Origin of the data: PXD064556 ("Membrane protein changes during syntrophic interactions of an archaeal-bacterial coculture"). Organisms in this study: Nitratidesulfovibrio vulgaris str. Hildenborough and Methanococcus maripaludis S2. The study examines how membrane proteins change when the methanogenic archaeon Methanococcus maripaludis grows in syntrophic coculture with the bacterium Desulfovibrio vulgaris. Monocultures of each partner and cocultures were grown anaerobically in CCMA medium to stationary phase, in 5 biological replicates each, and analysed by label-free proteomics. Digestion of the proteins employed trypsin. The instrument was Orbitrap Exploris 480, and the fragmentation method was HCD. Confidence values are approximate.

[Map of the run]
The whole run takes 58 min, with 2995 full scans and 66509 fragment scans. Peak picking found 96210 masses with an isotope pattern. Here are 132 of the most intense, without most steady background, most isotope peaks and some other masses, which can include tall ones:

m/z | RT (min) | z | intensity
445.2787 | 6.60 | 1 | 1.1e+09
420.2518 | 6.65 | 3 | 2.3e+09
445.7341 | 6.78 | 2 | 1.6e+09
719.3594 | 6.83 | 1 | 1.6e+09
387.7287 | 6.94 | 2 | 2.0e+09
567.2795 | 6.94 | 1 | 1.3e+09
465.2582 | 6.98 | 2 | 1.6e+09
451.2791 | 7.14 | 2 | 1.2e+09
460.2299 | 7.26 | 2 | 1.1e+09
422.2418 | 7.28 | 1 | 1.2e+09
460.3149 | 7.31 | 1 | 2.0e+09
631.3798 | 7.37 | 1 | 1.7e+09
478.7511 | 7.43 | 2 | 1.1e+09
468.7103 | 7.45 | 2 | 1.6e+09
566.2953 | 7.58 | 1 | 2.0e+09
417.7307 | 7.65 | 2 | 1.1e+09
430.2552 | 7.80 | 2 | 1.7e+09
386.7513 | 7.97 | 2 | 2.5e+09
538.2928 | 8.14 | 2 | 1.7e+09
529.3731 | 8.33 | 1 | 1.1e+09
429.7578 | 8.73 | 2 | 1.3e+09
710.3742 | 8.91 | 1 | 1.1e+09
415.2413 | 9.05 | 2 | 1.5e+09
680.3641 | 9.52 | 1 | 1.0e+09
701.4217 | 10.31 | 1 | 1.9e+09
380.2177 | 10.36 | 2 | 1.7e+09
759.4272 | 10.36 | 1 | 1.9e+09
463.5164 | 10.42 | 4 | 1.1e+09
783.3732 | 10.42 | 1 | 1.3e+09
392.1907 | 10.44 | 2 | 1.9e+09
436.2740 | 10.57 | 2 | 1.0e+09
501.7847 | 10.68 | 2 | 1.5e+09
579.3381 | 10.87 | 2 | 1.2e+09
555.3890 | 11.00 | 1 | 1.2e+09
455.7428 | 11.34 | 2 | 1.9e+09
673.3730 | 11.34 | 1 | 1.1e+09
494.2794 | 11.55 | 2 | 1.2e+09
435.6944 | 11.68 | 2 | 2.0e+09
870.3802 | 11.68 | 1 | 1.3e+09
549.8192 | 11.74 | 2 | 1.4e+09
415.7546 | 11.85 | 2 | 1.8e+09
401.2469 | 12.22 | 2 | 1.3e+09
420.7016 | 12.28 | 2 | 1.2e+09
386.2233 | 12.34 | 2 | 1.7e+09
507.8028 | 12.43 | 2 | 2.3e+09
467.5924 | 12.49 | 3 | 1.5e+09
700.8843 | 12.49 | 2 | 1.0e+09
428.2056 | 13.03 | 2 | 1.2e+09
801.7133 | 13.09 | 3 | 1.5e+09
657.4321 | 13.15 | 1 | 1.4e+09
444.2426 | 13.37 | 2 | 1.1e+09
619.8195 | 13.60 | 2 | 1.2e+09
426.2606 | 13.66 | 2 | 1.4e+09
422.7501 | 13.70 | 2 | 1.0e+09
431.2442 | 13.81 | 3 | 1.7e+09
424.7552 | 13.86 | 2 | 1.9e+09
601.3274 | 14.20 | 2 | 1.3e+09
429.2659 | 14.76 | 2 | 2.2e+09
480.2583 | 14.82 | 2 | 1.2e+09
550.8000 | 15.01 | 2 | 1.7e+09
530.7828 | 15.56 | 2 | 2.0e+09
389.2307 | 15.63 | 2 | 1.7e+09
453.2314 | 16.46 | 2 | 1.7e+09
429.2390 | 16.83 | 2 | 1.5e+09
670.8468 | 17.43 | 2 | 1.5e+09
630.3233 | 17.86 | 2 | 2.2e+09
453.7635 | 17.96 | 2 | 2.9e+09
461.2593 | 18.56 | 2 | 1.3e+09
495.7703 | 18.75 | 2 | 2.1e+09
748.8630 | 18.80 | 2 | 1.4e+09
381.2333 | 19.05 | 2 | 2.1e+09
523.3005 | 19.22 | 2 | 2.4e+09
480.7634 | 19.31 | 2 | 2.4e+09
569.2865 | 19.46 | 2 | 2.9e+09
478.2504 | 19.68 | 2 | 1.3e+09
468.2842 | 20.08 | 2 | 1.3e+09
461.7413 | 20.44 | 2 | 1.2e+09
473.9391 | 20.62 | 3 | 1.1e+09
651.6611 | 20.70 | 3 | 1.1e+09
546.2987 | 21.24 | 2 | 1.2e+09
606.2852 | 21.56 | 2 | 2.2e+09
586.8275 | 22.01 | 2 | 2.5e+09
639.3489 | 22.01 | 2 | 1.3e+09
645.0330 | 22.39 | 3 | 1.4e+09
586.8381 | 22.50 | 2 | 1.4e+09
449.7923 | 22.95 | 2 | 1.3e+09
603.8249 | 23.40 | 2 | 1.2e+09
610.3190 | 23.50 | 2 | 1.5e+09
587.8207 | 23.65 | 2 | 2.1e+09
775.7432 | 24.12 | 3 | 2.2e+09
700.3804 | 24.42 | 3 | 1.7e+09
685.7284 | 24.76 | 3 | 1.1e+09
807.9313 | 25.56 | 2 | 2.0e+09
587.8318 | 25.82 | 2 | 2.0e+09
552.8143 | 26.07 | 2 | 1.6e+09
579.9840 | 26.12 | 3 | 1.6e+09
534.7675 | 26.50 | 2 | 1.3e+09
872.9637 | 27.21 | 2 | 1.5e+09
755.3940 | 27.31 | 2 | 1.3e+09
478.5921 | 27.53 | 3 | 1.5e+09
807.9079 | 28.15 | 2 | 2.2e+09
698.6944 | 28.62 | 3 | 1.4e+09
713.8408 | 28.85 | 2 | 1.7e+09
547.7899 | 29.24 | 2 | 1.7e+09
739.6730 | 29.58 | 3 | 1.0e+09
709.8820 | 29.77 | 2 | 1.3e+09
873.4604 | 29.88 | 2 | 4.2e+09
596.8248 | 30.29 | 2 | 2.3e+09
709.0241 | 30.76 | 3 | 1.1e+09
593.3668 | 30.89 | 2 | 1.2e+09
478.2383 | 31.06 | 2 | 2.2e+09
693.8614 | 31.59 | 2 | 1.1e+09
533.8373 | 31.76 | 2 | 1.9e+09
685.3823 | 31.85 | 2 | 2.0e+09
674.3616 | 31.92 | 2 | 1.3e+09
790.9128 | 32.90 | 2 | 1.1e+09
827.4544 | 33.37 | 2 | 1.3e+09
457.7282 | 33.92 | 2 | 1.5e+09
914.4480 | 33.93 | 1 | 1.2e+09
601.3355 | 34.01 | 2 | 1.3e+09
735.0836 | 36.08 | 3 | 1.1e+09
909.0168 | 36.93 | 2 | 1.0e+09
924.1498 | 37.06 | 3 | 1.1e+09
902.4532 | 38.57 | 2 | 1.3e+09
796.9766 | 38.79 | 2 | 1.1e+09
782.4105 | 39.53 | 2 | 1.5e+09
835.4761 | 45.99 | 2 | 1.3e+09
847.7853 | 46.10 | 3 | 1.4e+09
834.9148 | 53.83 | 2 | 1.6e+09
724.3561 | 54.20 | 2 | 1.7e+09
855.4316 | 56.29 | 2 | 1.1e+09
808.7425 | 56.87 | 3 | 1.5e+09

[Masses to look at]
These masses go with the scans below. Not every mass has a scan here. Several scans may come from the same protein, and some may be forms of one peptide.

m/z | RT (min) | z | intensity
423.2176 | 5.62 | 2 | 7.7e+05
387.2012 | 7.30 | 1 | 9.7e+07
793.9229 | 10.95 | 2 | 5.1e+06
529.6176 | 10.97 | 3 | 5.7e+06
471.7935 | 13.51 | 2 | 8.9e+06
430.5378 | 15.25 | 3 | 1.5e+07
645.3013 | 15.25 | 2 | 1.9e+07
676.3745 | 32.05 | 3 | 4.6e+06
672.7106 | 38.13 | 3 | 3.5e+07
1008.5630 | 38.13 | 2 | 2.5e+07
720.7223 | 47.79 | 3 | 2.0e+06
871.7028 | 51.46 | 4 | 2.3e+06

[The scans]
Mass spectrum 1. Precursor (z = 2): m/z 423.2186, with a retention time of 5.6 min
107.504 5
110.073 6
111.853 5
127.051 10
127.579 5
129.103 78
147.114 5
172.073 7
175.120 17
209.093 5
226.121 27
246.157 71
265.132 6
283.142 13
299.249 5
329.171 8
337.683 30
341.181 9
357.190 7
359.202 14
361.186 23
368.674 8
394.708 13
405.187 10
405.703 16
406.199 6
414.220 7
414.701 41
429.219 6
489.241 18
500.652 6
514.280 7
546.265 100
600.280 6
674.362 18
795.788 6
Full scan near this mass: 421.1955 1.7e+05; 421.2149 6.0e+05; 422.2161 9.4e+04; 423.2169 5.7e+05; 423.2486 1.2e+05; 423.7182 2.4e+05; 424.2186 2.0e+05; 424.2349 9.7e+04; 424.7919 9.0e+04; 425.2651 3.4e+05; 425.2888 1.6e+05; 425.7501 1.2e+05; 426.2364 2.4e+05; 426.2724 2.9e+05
Marked peaks: y2 246.157, precursor-17^2 414.701, y4 489.241, y1 175.120, b3 357.190, b5 600.280
What it could be:
* REAENAR - less likely, 25%
* another sequence or form - more likely than not, 75%
Protein: a variant or close relative of Methyl-accepting chemotaxis protein (DVU_1857, Q72AY3, Nitratidesulfovibrio vulgaris), if the peptide is right

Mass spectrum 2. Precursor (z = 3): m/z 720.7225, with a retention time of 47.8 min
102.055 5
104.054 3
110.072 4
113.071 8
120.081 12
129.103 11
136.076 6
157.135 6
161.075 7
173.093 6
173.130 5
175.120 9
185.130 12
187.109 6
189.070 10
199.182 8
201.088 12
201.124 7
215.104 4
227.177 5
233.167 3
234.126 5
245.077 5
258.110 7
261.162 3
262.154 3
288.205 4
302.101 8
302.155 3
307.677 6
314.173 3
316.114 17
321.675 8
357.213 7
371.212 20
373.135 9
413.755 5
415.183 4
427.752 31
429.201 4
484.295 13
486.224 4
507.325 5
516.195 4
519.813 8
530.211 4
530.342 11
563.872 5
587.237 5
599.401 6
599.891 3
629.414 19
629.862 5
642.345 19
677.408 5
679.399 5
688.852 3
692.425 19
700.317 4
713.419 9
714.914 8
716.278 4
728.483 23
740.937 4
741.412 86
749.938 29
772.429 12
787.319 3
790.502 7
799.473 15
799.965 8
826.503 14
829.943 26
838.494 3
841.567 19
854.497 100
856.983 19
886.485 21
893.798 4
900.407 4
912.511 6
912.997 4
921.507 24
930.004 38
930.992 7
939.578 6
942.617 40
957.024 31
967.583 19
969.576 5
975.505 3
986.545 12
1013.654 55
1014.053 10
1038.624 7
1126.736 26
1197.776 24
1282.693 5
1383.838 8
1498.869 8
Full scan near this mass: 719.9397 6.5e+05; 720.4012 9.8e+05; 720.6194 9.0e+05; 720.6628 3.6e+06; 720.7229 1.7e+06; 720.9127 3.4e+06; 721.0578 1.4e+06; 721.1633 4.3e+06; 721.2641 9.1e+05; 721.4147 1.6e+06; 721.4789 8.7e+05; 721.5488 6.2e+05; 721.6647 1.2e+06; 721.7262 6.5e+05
Marked peaks: y17^2 930.004, y15^2 829.943, y16^2 886.485, y14^2 772.429, y18^2 986.545, b2 189.070, y1 175.120, y13^2 714.914, a2 161.075, immonium E 102.055, y11^2 629.862, y12^2 679.399, immonium M 104.054, b3 302.155, y2 262.154
What it could be:
* GMLSLDDAVTALDVLRVESR - highly likely, 90%
Protein: Uncharacterized protein (DVU_1541, Q72BU3, Nitratidesulfovibrio vulgaris)
Further peaks fit a co-eluting peptide: M(ox)QRPLVIIAEDVDGEALATLVVNKLR (4+, m/z 720.66): y2 288.205, y4 530.342, y5 629.414, b5 642.345, y6 728.483, b6 741.412, y7 841.567, b7 854.497, y8 942.617, b8 967.583, y9 1013.654, b9 1038.624, y10 1126.736, y11 1197.776, b11 1282.693, y13 1383.838, y14 1498.869

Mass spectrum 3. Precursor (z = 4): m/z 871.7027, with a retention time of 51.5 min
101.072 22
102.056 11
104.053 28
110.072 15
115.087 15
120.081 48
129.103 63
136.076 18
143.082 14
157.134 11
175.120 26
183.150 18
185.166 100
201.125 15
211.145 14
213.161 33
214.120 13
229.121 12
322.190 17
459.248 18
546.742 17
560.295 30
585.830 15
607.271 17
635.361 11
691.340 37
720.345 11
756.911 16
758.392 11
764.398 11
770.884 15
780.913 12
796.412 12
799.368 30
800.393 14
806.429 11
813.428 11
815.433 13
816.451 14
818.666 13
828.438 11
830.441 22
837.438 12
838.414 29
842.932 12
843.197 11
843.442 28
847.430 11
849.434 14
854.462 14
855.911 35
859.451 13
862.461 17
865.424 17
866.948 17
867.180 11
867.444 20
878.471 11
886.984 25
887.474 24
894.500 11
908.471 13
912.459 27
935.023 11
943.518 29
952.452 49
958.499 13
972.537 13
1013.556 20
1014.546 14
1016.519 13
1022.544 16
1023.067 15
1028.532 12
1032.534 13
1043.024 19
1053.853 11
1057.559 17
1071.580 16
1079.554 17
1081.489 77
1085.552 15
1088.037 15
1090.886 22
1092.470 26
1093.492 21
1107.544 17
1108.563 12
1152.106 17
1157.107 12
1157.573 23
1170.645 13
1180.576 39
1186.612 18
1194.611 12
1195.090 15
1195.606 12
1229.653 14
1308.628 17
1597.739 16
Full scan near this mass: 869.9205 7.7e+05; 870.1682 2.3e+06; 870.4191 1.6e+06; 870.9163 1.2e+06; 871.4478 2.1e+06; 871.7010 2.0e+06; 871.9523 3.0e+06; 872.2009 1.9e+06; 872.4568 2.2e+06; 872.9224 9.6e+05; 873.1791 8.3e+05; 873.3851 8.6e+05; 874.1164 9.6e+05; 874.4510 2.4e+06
Marked peaks: nothing assigned
What it could be: unidentified

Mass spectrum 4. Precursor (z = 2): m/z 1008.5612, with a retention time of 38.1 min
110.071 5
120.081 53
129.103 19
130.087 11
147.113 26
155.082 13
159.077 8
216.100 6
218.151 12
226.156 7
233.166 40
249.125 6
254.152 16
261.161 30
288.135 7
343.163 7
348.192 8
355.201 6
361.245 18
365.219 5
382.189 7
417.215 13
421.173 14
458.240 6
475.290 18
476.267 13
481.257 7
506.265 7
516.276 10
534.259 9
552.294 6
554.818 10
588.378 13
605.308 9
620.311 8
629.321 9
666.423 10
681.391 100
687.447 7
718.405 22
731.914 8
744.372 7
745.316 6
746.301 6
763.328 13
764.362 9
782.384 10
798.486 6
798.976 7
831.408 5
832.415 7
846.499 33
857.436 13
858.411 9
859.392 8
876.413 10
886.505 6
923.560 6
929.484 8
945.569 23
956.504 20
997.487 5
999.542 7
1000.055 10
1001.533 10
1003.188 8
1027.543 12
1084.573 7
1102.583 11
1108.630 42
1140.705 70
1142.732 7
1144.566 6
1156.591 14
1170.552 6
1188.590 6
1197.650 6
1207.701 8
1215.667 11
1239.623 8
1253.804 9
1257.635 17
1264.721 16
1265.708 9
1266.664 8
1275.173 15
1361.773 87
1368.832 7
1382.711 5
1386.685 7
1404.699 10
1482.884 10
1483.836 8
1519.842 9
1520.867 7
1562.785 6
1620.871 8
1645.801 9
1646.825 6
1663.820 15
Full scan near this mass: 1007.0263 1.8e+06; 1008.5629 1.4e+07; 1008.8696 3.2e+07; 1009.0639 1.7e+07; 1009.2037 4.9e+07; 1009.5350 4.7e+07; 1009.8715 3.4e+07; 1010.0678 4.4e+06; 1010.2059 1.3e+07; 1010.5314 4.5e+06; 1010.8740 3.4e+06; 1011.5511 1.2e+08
Marked peaks: y11 1140.705, immonium F 120.081, y1 147.113, y1-18 129.103, y5 475.290, b4 421.173, b7 763.328, y6 588.378, y2 218.151, y1-17 130.087, b8 876.413, precursor-17^2 1000.055, internal PEKVVI 666.423, b8-18 858.411, y12 1253.804, b5 534.259, b2 159.077, b8-17 859.392, precursor-18^2 999.542, y7 687.447, y13 1368.832, a5 506.265, internal DLN 343.163, b3-18 288.135, b7-17 746.301, y15^2 798.486, internal PEK 355.201, b7-18 745.316
What it could be:
* GTFDLNDIPEKVVIGSIAK - almost certain, 99%
Protein: High-molecular-weight cytochrome c (hmcA, P24092, Nitratidesulfovibrio vulgaris)
Further peaks fit a co-eluting peptide: FLSQPFHVAETFTGTPGVYVKLEDTIK (3+, m/z 1008.87): b2 261.161, b3 348.192, y3 361.245, y6 718.405, y7 846.499, b7 857.436, y8 945.569, b8 956.504, b9 1027.543, y9 1108.630, b10 1156.591, y10 1207.701, b11 1257.635, y11 1264.721, y12 1361.773, b12 1404.699, y14 1519.842, b15 1663.820

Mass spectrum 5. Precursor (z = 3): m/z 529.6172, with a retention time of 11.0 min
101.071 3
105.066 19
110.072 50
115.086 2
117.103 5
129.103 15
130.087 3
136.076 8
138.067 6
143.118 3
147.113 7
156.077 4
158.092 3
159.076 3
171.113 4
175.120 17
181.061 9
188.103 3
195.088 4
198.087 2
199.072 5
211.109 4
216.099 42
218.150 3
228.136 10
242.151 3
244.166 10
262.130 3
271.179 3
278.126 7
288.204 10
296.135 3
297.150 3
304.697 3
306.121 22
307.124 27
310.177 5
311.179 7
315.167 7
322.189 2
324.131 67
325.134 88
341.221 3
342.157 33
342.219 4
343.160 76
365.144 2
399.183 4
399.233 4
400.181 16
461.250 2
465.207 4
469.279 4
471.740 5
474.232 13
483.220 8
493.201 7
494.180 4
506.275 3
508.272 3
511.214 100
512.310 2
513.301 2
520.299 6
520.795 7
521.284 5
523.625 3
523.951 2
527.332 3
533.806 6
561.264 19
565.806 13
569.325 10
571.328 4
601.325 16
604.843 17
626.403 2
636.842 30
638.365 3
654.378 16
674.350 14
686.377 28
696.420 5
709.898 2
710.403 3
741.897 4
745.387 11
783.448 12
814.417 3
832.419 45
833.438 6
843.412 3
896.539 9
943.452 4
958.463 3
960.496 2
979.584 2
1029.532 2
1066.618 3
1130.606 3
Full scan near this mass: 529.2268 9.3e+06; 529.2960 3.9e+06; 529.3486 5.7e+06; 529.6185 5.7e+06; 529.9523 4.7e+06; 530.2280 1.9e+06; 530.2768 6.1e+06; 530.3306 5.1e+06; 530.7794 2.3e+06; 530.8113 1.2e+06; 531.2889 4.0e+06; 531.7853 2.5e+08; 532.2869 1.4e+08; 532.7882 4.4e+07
Marked peaks: b2 216.099, y12^2 636.842, y13^2 686.377, y12-64^2 604.843, y11^2 601.325, y13-64^2 654.378, y1-18 129.103, y10^2 565.806, y7 783.448, y11-64^2 569.325, y2 244.166, y8 896.539, b3 315.167, y1 147.113, y10-64^2 533.806, y6 696.420, b2-17 199.072, y4 469.279, y14-17^2 741.897, y10 1130.606, immonium Q 101.071, y1-17 130.087, a2 188.103, b2-18 198.087
What it could be:
* SQVAASM(ox)LSARPQPK - almost certain, 99%
Protein: High-molecular-weight cytochrome c (hmcA, P24092, Nitratidesulfovibrio vulgaris)
Further peaks fit a co-eluting peptide: VQSALSPSDR (2+, m/z 530.28): y1 175.120, b2 228.136, y4 474.232, y5 561.264, y6 674.350, y7 745.387, y8 832.419

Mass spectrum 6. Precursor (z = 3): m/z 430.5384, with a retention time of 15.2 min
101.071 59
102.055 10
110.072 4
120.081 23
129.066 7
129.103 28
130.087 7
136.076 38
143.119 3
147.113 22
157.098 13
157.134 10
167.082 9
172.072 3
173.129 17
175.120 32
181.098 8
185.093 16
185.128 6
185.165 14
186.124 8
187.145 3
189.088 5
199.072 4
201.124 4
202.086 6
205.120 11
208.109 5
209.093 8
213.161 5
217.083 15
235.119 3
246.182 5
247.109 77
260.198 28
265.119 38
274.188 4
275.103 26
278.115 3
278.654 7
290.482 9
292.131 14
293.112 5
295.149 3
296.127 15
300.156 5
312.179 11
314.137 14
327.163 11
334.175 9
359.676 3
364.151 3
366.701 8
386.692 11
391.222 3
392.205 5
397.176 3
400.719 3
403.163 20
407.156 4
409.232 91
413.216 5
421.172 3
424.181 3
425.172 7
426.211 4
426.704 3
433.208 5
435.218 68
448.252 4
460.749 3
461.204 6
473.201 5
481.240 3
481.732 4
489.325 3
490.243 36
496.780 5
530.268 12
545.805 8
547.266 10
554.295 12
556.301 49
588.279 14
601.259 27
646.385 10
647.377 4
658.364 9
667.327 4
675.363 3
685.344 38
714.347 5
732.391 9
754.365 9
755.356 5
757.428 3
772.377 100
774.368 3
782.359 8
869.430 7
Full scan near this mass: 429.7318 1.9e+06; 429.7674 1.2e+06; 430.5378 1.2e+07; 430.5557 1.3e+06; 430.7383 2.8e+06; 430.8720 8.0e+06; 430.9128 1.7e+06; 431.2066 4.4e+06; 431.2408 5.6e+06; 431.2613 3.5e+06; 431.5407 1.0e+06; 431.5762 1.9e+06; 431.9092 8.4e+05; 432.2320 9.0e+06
Marked peaks: y6 772.377, y3 409.232, y7^2 435.218, immonium Q 101.071, y4 556.301, y5 685.344, immonium Y 136.076, a2 265.119, y8-18^2 490.243, y1 175.120, b2-18 275.103, immonium F 120.081, b3-18 403.163, internal PS 185.093, internal SE 217.083, internal PSE-18 296.127, internal PSE 314.137, internal YQ 292.131, internal PS-28 157.098, y6^2 386.692, y3^2 205.120, y2 312.179, a1 102.055, y7^3 290.482, internal PS-18 167.082, y6-18 754.365, y4^2 278.654, y7 869.430, internal PSEF 461.204, b2 293.112, internal SE-28 189.088, y6-17 755.356, y3-17 392.205, y5-18 667.327, y7-18^2 426.211, internal SE-18 199.072, immonium H 110.072, internal SEF 364.151, y2-17 295.149, b3 421.172, internal PH 235.119, y7-17^2 426.704, y3-18 391.222
What it could be:
* EYQPSEFPHR - almost certain, 99%
Protein: High-molecular-weight cytochrome c (hmcA, P24092, Nitratidesulfovibrio vulgaris)

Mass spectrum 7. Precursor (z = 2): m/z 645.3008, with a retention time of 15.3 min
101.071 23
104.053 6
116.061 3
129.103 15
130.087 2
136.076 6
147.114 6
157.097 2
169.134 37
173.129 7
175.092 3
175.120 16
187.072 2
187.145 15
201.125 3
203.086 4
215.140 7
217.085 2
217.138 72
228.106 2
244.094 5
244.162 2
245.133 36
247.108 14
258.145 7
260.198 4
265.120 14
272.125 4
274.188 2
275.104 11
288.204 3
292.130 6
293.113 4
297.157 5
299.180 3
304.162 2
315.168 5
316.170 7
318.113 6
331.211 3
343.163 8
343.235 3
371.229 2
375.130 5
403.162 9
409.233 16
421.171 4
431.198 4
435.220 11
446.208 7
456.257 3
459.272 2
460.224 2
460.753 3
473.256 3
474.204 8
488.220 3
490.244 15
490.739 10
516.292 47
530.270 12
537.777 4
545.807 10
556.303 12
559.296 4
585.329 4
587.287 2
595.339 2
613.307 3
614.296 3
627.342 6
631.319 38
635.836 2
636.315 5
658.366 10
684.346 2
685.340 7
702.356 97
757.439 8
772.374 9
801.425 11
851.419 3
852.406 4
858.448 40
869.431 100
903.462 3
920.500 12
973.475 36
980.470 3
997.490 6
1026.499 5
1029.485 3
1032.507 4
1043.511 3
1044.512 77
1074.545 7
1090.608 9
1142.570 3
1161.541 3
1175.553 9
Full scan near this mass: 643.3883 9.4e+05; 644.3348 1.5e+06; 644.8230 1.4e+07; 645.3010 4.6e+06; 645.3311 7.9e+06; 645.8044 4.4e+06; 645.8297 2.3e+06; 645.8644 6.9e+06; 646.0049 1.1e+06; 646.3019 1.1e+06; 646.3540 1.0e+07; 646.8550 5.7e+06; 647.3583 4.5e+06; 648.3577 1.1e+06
Same neutral mass as scan 6, at another charge and at about the same time. The peaks in common include scan 6's b3, y1, y3, y4, y5, y6, y7 and y7^2.
Marked peaks: y7 869.431, immonium Q 101.071, y1 175.120, y3 409.233, y8-18^2 490.244, a2 265.120, y4 556.303, y7^2 435.220, b2-18 275.104, y8-17^2 490.739, y6 772.374, b3-18 403.162, y5 685.340, y8 997.490, immonium Y 136.076, y7-17 852.406, b3 421.171, b2 293.113, y8-17 980.470, y7-18 851.419
What it could be:
* EYQPSEFPHR - almost certain, 99%
Protein: High-molecular-weight cytochrome c (hmcA, P24092, Nitratidesulfovibrio vulgaris)
Further peaks fit a co-eluting peptide: IMADGVANGQGVR (2+, m/z 644.33): b2 245.133, y2 274.188, b3 316.170, y3 331.211, b4 431.198, y4 459.272, b5 488.220, y5 516.292, b6 587.287

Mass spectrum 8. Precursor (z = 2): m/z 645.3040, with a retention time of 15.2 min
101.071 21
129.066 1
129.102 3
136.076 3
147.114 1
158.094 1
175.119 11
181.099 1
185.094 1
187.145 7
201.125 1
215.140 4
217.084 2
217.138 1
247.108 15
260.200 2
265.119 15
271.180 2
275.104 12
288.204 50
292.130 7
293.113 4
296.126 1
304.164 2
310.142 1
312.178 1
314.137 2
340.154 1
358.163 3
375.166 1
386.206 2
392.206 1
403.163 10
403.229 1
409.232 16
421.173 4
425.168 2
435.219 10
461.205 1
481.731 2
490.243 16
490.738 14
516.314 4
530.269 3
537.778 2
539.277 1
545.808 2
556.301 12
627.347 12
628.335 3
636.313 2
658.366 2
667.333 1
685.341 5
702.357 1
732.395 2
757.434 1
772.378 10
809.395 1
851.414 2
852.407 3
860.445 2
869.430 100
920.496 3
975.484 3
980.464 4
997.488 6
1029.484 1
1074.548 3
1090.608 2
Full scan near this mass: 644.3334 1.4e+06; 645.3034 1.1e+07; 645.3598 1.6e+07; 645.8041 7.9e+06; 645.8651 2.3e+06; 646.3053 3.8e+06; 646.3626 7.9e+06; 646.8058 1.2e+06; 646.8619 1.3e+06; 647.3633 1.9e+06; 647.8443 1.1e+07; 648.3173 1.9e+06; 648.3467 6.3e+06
The same neutral mass as scan 6, at another charge and at about the same time. The peaks in common include scan 6's y1, y2, y3, y4, y5, y6, y7 and y7^2.
Marked peaks: y7 869.430, immonium Q 101.071, y8-18^2 490.243, y3 409.232, a2 265.119, y8-17^2 490.738, b2-18 275.104, y4 556.301, y1 175.119, y7^2 435.219, b3-18 403.163, y6 772.378, internal YQ 292.130, y8 997.488, y5 685.341, b3 421.173, b2 293.113, y8-17 980.464, y7-17 852.407, immonium Y 136.076, y7-18 851.414, internal PSE 314.137, internal SE 217.084, internal PSE-18 296.126, y3-17 392.206, internal PSEF 461.205, y2 312.178, y1-17 158.094, y4-17 539.277, internal PS 185.094, y5-18 667.333
What it could be:
* EYQPSEFPHR - almost certain, 99%
Protein: High-molecular-weight cytochrome c (hmcA, P24092, Nitratidesulfovibrio vulgaris)

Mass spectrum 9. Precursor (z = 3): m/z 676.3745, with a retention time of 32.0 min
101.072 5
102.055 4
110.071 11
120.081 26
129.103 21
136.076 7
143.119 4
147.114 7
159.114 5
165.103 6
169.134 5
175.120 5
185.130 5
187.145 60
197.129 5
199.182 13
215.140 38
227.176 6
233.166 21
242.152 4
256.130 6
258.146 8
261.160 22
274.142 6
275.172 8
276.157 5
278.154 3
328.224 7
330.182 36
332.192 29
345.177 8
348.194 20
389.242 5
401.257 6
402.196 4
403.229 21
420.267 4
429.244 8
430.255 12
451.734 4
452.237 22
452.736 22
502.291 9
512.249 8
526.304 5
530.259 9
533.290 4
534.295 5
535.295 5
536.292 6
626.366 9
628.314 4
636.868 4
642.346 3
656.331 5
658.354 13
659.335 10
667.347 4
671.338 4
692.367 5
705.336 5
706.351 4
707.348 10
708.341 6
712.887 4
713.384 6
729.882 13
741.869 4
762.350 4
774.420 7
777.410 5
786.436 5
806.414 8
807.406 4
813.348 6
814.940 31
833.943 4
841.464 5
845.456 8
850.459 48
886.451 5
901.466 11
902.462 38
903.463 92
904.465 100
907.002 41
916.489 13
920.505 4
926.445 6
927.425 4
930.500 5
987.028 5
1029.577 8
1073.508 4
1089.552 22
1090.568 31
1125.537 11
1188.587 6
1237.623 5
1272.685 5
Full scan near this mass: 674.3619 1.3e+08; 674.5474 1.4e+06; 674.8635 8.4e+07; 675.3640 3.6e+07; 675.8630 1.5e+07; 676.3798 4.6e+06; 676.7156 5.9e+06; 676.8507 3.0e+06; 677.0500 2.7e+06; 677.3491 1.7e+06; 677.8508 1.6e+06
Marked peaks: a2 187.145, y16^2 850.459, y17^2 907.002, b2 215.140, y15^2 814.940, immonium F 120.081, y1-18 129.103, y13^2 729.882, y8 916.489, immonium H 110.071, y7 845.456, y2-18 258.146, y9 1029.577, y6 774.420, b3 328.224, y1 147.114, y2 276.157, y4 526.304, y14^2 786.436, y3 389.242, y11 1272.685, y12-18^2 692.367, y16-18^2 841.464, b2-18 197.129, immonium E 102.055, internal IAG 242.152
What it could be:
* TLIAGIGEDKLAATFHIEK - highly likely, 90%
Protein: High-molecular-weight cytochrome c (hmcA, P24092, Nitratidesulfovibrio vulgaris)

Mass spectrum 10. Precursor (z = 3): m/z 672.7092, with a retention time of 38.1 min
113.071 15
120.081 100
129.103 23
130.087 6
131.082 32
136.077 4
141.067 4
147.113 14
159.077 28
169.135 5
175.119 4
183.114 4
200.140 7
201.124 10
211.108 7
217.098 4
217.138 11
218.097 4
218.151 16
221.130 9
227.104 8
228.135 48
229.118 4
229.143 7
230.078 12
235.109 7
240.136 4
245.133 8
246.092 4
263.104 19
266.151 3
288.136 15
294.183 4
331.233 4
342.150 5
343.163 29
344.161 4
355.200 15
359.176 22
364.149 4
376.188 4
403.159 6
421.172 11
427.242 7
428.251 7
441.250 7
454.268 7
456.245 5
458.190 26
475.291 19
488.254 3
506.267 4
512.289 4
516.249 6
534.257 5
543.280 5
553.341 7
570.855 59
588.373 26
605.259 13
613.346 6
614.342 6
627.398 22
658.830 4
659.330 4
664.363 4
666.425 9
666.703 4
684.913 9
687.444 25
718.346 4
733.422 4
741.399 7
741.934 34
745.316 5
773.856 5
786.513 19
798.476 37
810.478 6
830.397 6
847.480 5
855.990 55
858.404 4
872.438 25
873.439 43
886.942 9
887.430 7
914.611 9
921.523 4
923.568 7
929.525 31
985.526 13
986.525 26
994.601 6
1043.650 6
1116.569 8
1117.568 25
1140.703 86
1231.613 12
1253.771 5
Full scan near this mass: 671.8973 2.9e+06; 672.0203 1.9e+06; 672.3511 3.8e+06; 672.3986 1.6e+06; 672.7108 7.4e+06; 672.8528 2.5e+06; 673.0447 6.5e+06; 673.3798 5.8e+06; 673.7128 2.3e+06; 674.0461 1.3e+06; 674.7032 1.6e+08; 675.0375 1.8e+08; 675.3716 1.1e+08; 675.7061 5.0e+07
Same neutral mass as scan 4, at another charge and at about the same time. Recurring here: scan 4's b5, y1, y2, y5, y6, y7, y11 and y15^2.
Marked peaks: immonium F 120.081, y11 1140.703, y11^2 570.855, y16^2 855.990, y15^2 798.476, y14^2 741.934, a2 131.082, y17^2 929.525, internal DLN 343.163, b2 159.077, y6 588.373, internal DLND 458.190, y7 687.444, y1-18 129.103, y12^2 627.398, y5 475.291, internal FD 263.104, y8 786.513, y2 218.151, internal PEK 355.200, b3-18 288.136, y1 147.113, internal ND 230.078, b4 421.172, y2-17 201.124, y13^2 684.913, y9 914.611, internal PEKVVI 666.425, internal PE 227.104, internal PEKV 454.268, y5-18^2 229.143, internal FD-28 235.109, internal PEKVV 553.341, y2-18 200.140, y10 1043.650, b4-18 403.159, y1-17 130.087, b5-18 516.249, y16-17^2 847.480, b7-18 745.316, b5 534.257, internal LNDI 456.245, internal TFD 364.149, internal DL 229.118, y14-17^2 733.422, a5 506.267, y3 331.233, b8-18 858.404, b2-18 141.067, internal FDL 376.188, precursor-18^3 666.703
What it could be:
* GTFDLNDIPEKVVIGSIAK - almost certain, 99%
Protein: High-molecular-weight cytochrome c (hmcA, P24092, Nitratidesulfovibrio vulgaris)
Further peaks fit a co-eluting peptide: INMIMQTAFFK (2+, m/z 672.35): b2 228.135, y2 294.183, b3 359.176, y3 441.250, y4 512.289, y6 741.399, y7 872.438, y8 985.526, y9 1116.569

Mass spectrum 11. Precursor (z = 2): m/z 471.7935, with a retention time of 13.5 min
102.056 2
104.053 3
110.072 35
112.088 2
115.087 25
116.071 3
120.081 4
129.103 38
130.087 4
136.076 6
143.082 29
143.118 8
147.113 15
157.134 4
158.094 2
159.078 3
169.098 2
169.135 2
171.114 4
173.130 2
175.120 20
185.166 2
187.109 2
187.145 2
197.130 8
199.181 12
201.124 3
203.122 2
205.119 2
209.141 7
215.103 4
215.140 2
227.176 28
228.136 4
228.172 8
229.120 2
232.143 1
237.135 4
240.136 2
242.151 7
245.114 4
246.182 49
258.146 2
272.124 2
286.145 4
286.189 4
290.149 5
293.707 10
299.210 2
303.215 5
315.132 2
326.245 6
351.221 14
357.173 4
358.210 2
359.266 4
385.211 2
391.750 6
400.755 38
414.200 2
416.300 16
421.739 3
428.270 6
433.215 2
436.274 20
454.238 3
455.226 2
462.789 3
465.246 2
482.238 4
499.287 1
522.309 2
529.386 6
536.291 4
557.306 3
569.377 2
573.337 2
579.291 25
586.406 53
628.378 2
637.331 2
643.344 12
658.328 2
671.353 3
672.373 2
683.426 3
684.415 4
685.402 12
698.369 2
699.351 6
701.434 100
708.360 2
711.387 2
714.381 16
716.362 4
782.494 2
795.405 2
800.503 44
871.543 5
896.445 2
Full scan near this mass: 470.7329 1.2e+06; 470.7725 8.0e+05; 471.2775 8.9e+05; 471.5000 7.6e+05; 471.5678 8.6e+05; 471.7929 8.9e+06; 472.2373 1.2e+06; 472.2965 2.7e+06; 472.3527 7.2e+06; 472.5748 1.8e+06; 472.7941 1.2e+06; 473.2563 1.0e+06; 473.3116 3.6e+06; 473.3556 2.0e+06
Marked peaks: y6 701.434, y5 586.406, y7 800.503, y7^2 400.755, b2 143.082, internal II 227.176, a2 115.087, y1 175.120, y8^2 436.274, y3 416.300, y6^2 351.221, internal II-28 199.181, y5^2 293.707, internal AV-28 143.118, b3 242.151, y4 529.386, y7-18^2 391.750, y2 303.215, y8 871.543, internal AV 171.114, internal VD 215.103, y2-17 286.189, y6-18 683.426, precursor-18^2 462.789, internal VD-28 187.109, internal VDG 272.124, y1-17 158.094, internal VDGI 385.211, b5 414.200, y7-18 782.494, immonium R-17 112.088, y5-17 569.377
What it could be:
* AAVDGIIKR - almost certain, 99%
Protein: Uncharacterized protein (DVU_1541, Q72BU3, Nitratidesulfovibrio vulgaris)
Further peaks fit a co-eluting peptide: HVLDAYHPGYSR (3+, m/z 472.24): b2 237.135, b4 465.246, y4 482.238, y5 579.291, b6 699.351

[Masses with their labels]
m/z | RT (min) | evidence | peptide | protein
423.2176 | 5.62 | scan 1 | REAENAR (only a guess) | a variant or close relative of Methyl-accepting chemotaxis protein (Q72AY3), if the peptide is right
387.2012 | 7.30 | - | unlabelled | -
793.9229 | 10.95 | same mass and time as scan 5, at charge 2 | SQVAASM(ox)LSARPQPK | hmcA
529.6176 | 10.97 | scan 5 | SQVAASM(ox)LSARPQPK | hmcA
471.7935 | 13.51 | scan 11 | AAVDGIIKR | Uncharacterized protein (Q72BU3)
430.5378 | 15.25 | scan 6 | EYQPSEFPHR | hmcA
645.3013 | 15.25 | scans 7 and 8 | EYQPSEFPHR | hmcA
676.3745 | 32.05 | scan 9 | TLIAGIGEDKLAATFHIEK | hmcA
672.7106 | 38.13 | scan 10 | GTFDLNDIPEKVVIGSIAK | hmcA
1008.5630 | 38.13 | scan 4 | GTFDLNDIPEKVVIGSIAK | hmcA
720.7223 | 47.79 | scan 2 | GMLSLDDAVTALDVLRVESR | Uncharacterized protein (Q72BU3)
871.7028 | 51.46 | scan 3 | unlabelled | -

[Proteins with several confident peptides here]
- Scans 2 and 11: 2 peptides of Uncharacterized protein (DVU_1541, Q72BU3, Nitratidesulfovibrio vulgaris). These scans cover residues 38-46 and 76-95 of its 133 residues.
- Scans 4, 5, 6, 7, 8, 9 and 10: 4 peptides of High-molecular-weight cytochrome c (hmcA, P24092, Nitratidesulfovibrio vulgaris). These scans cover residues 407-450 and 455-473 of its 545 residues.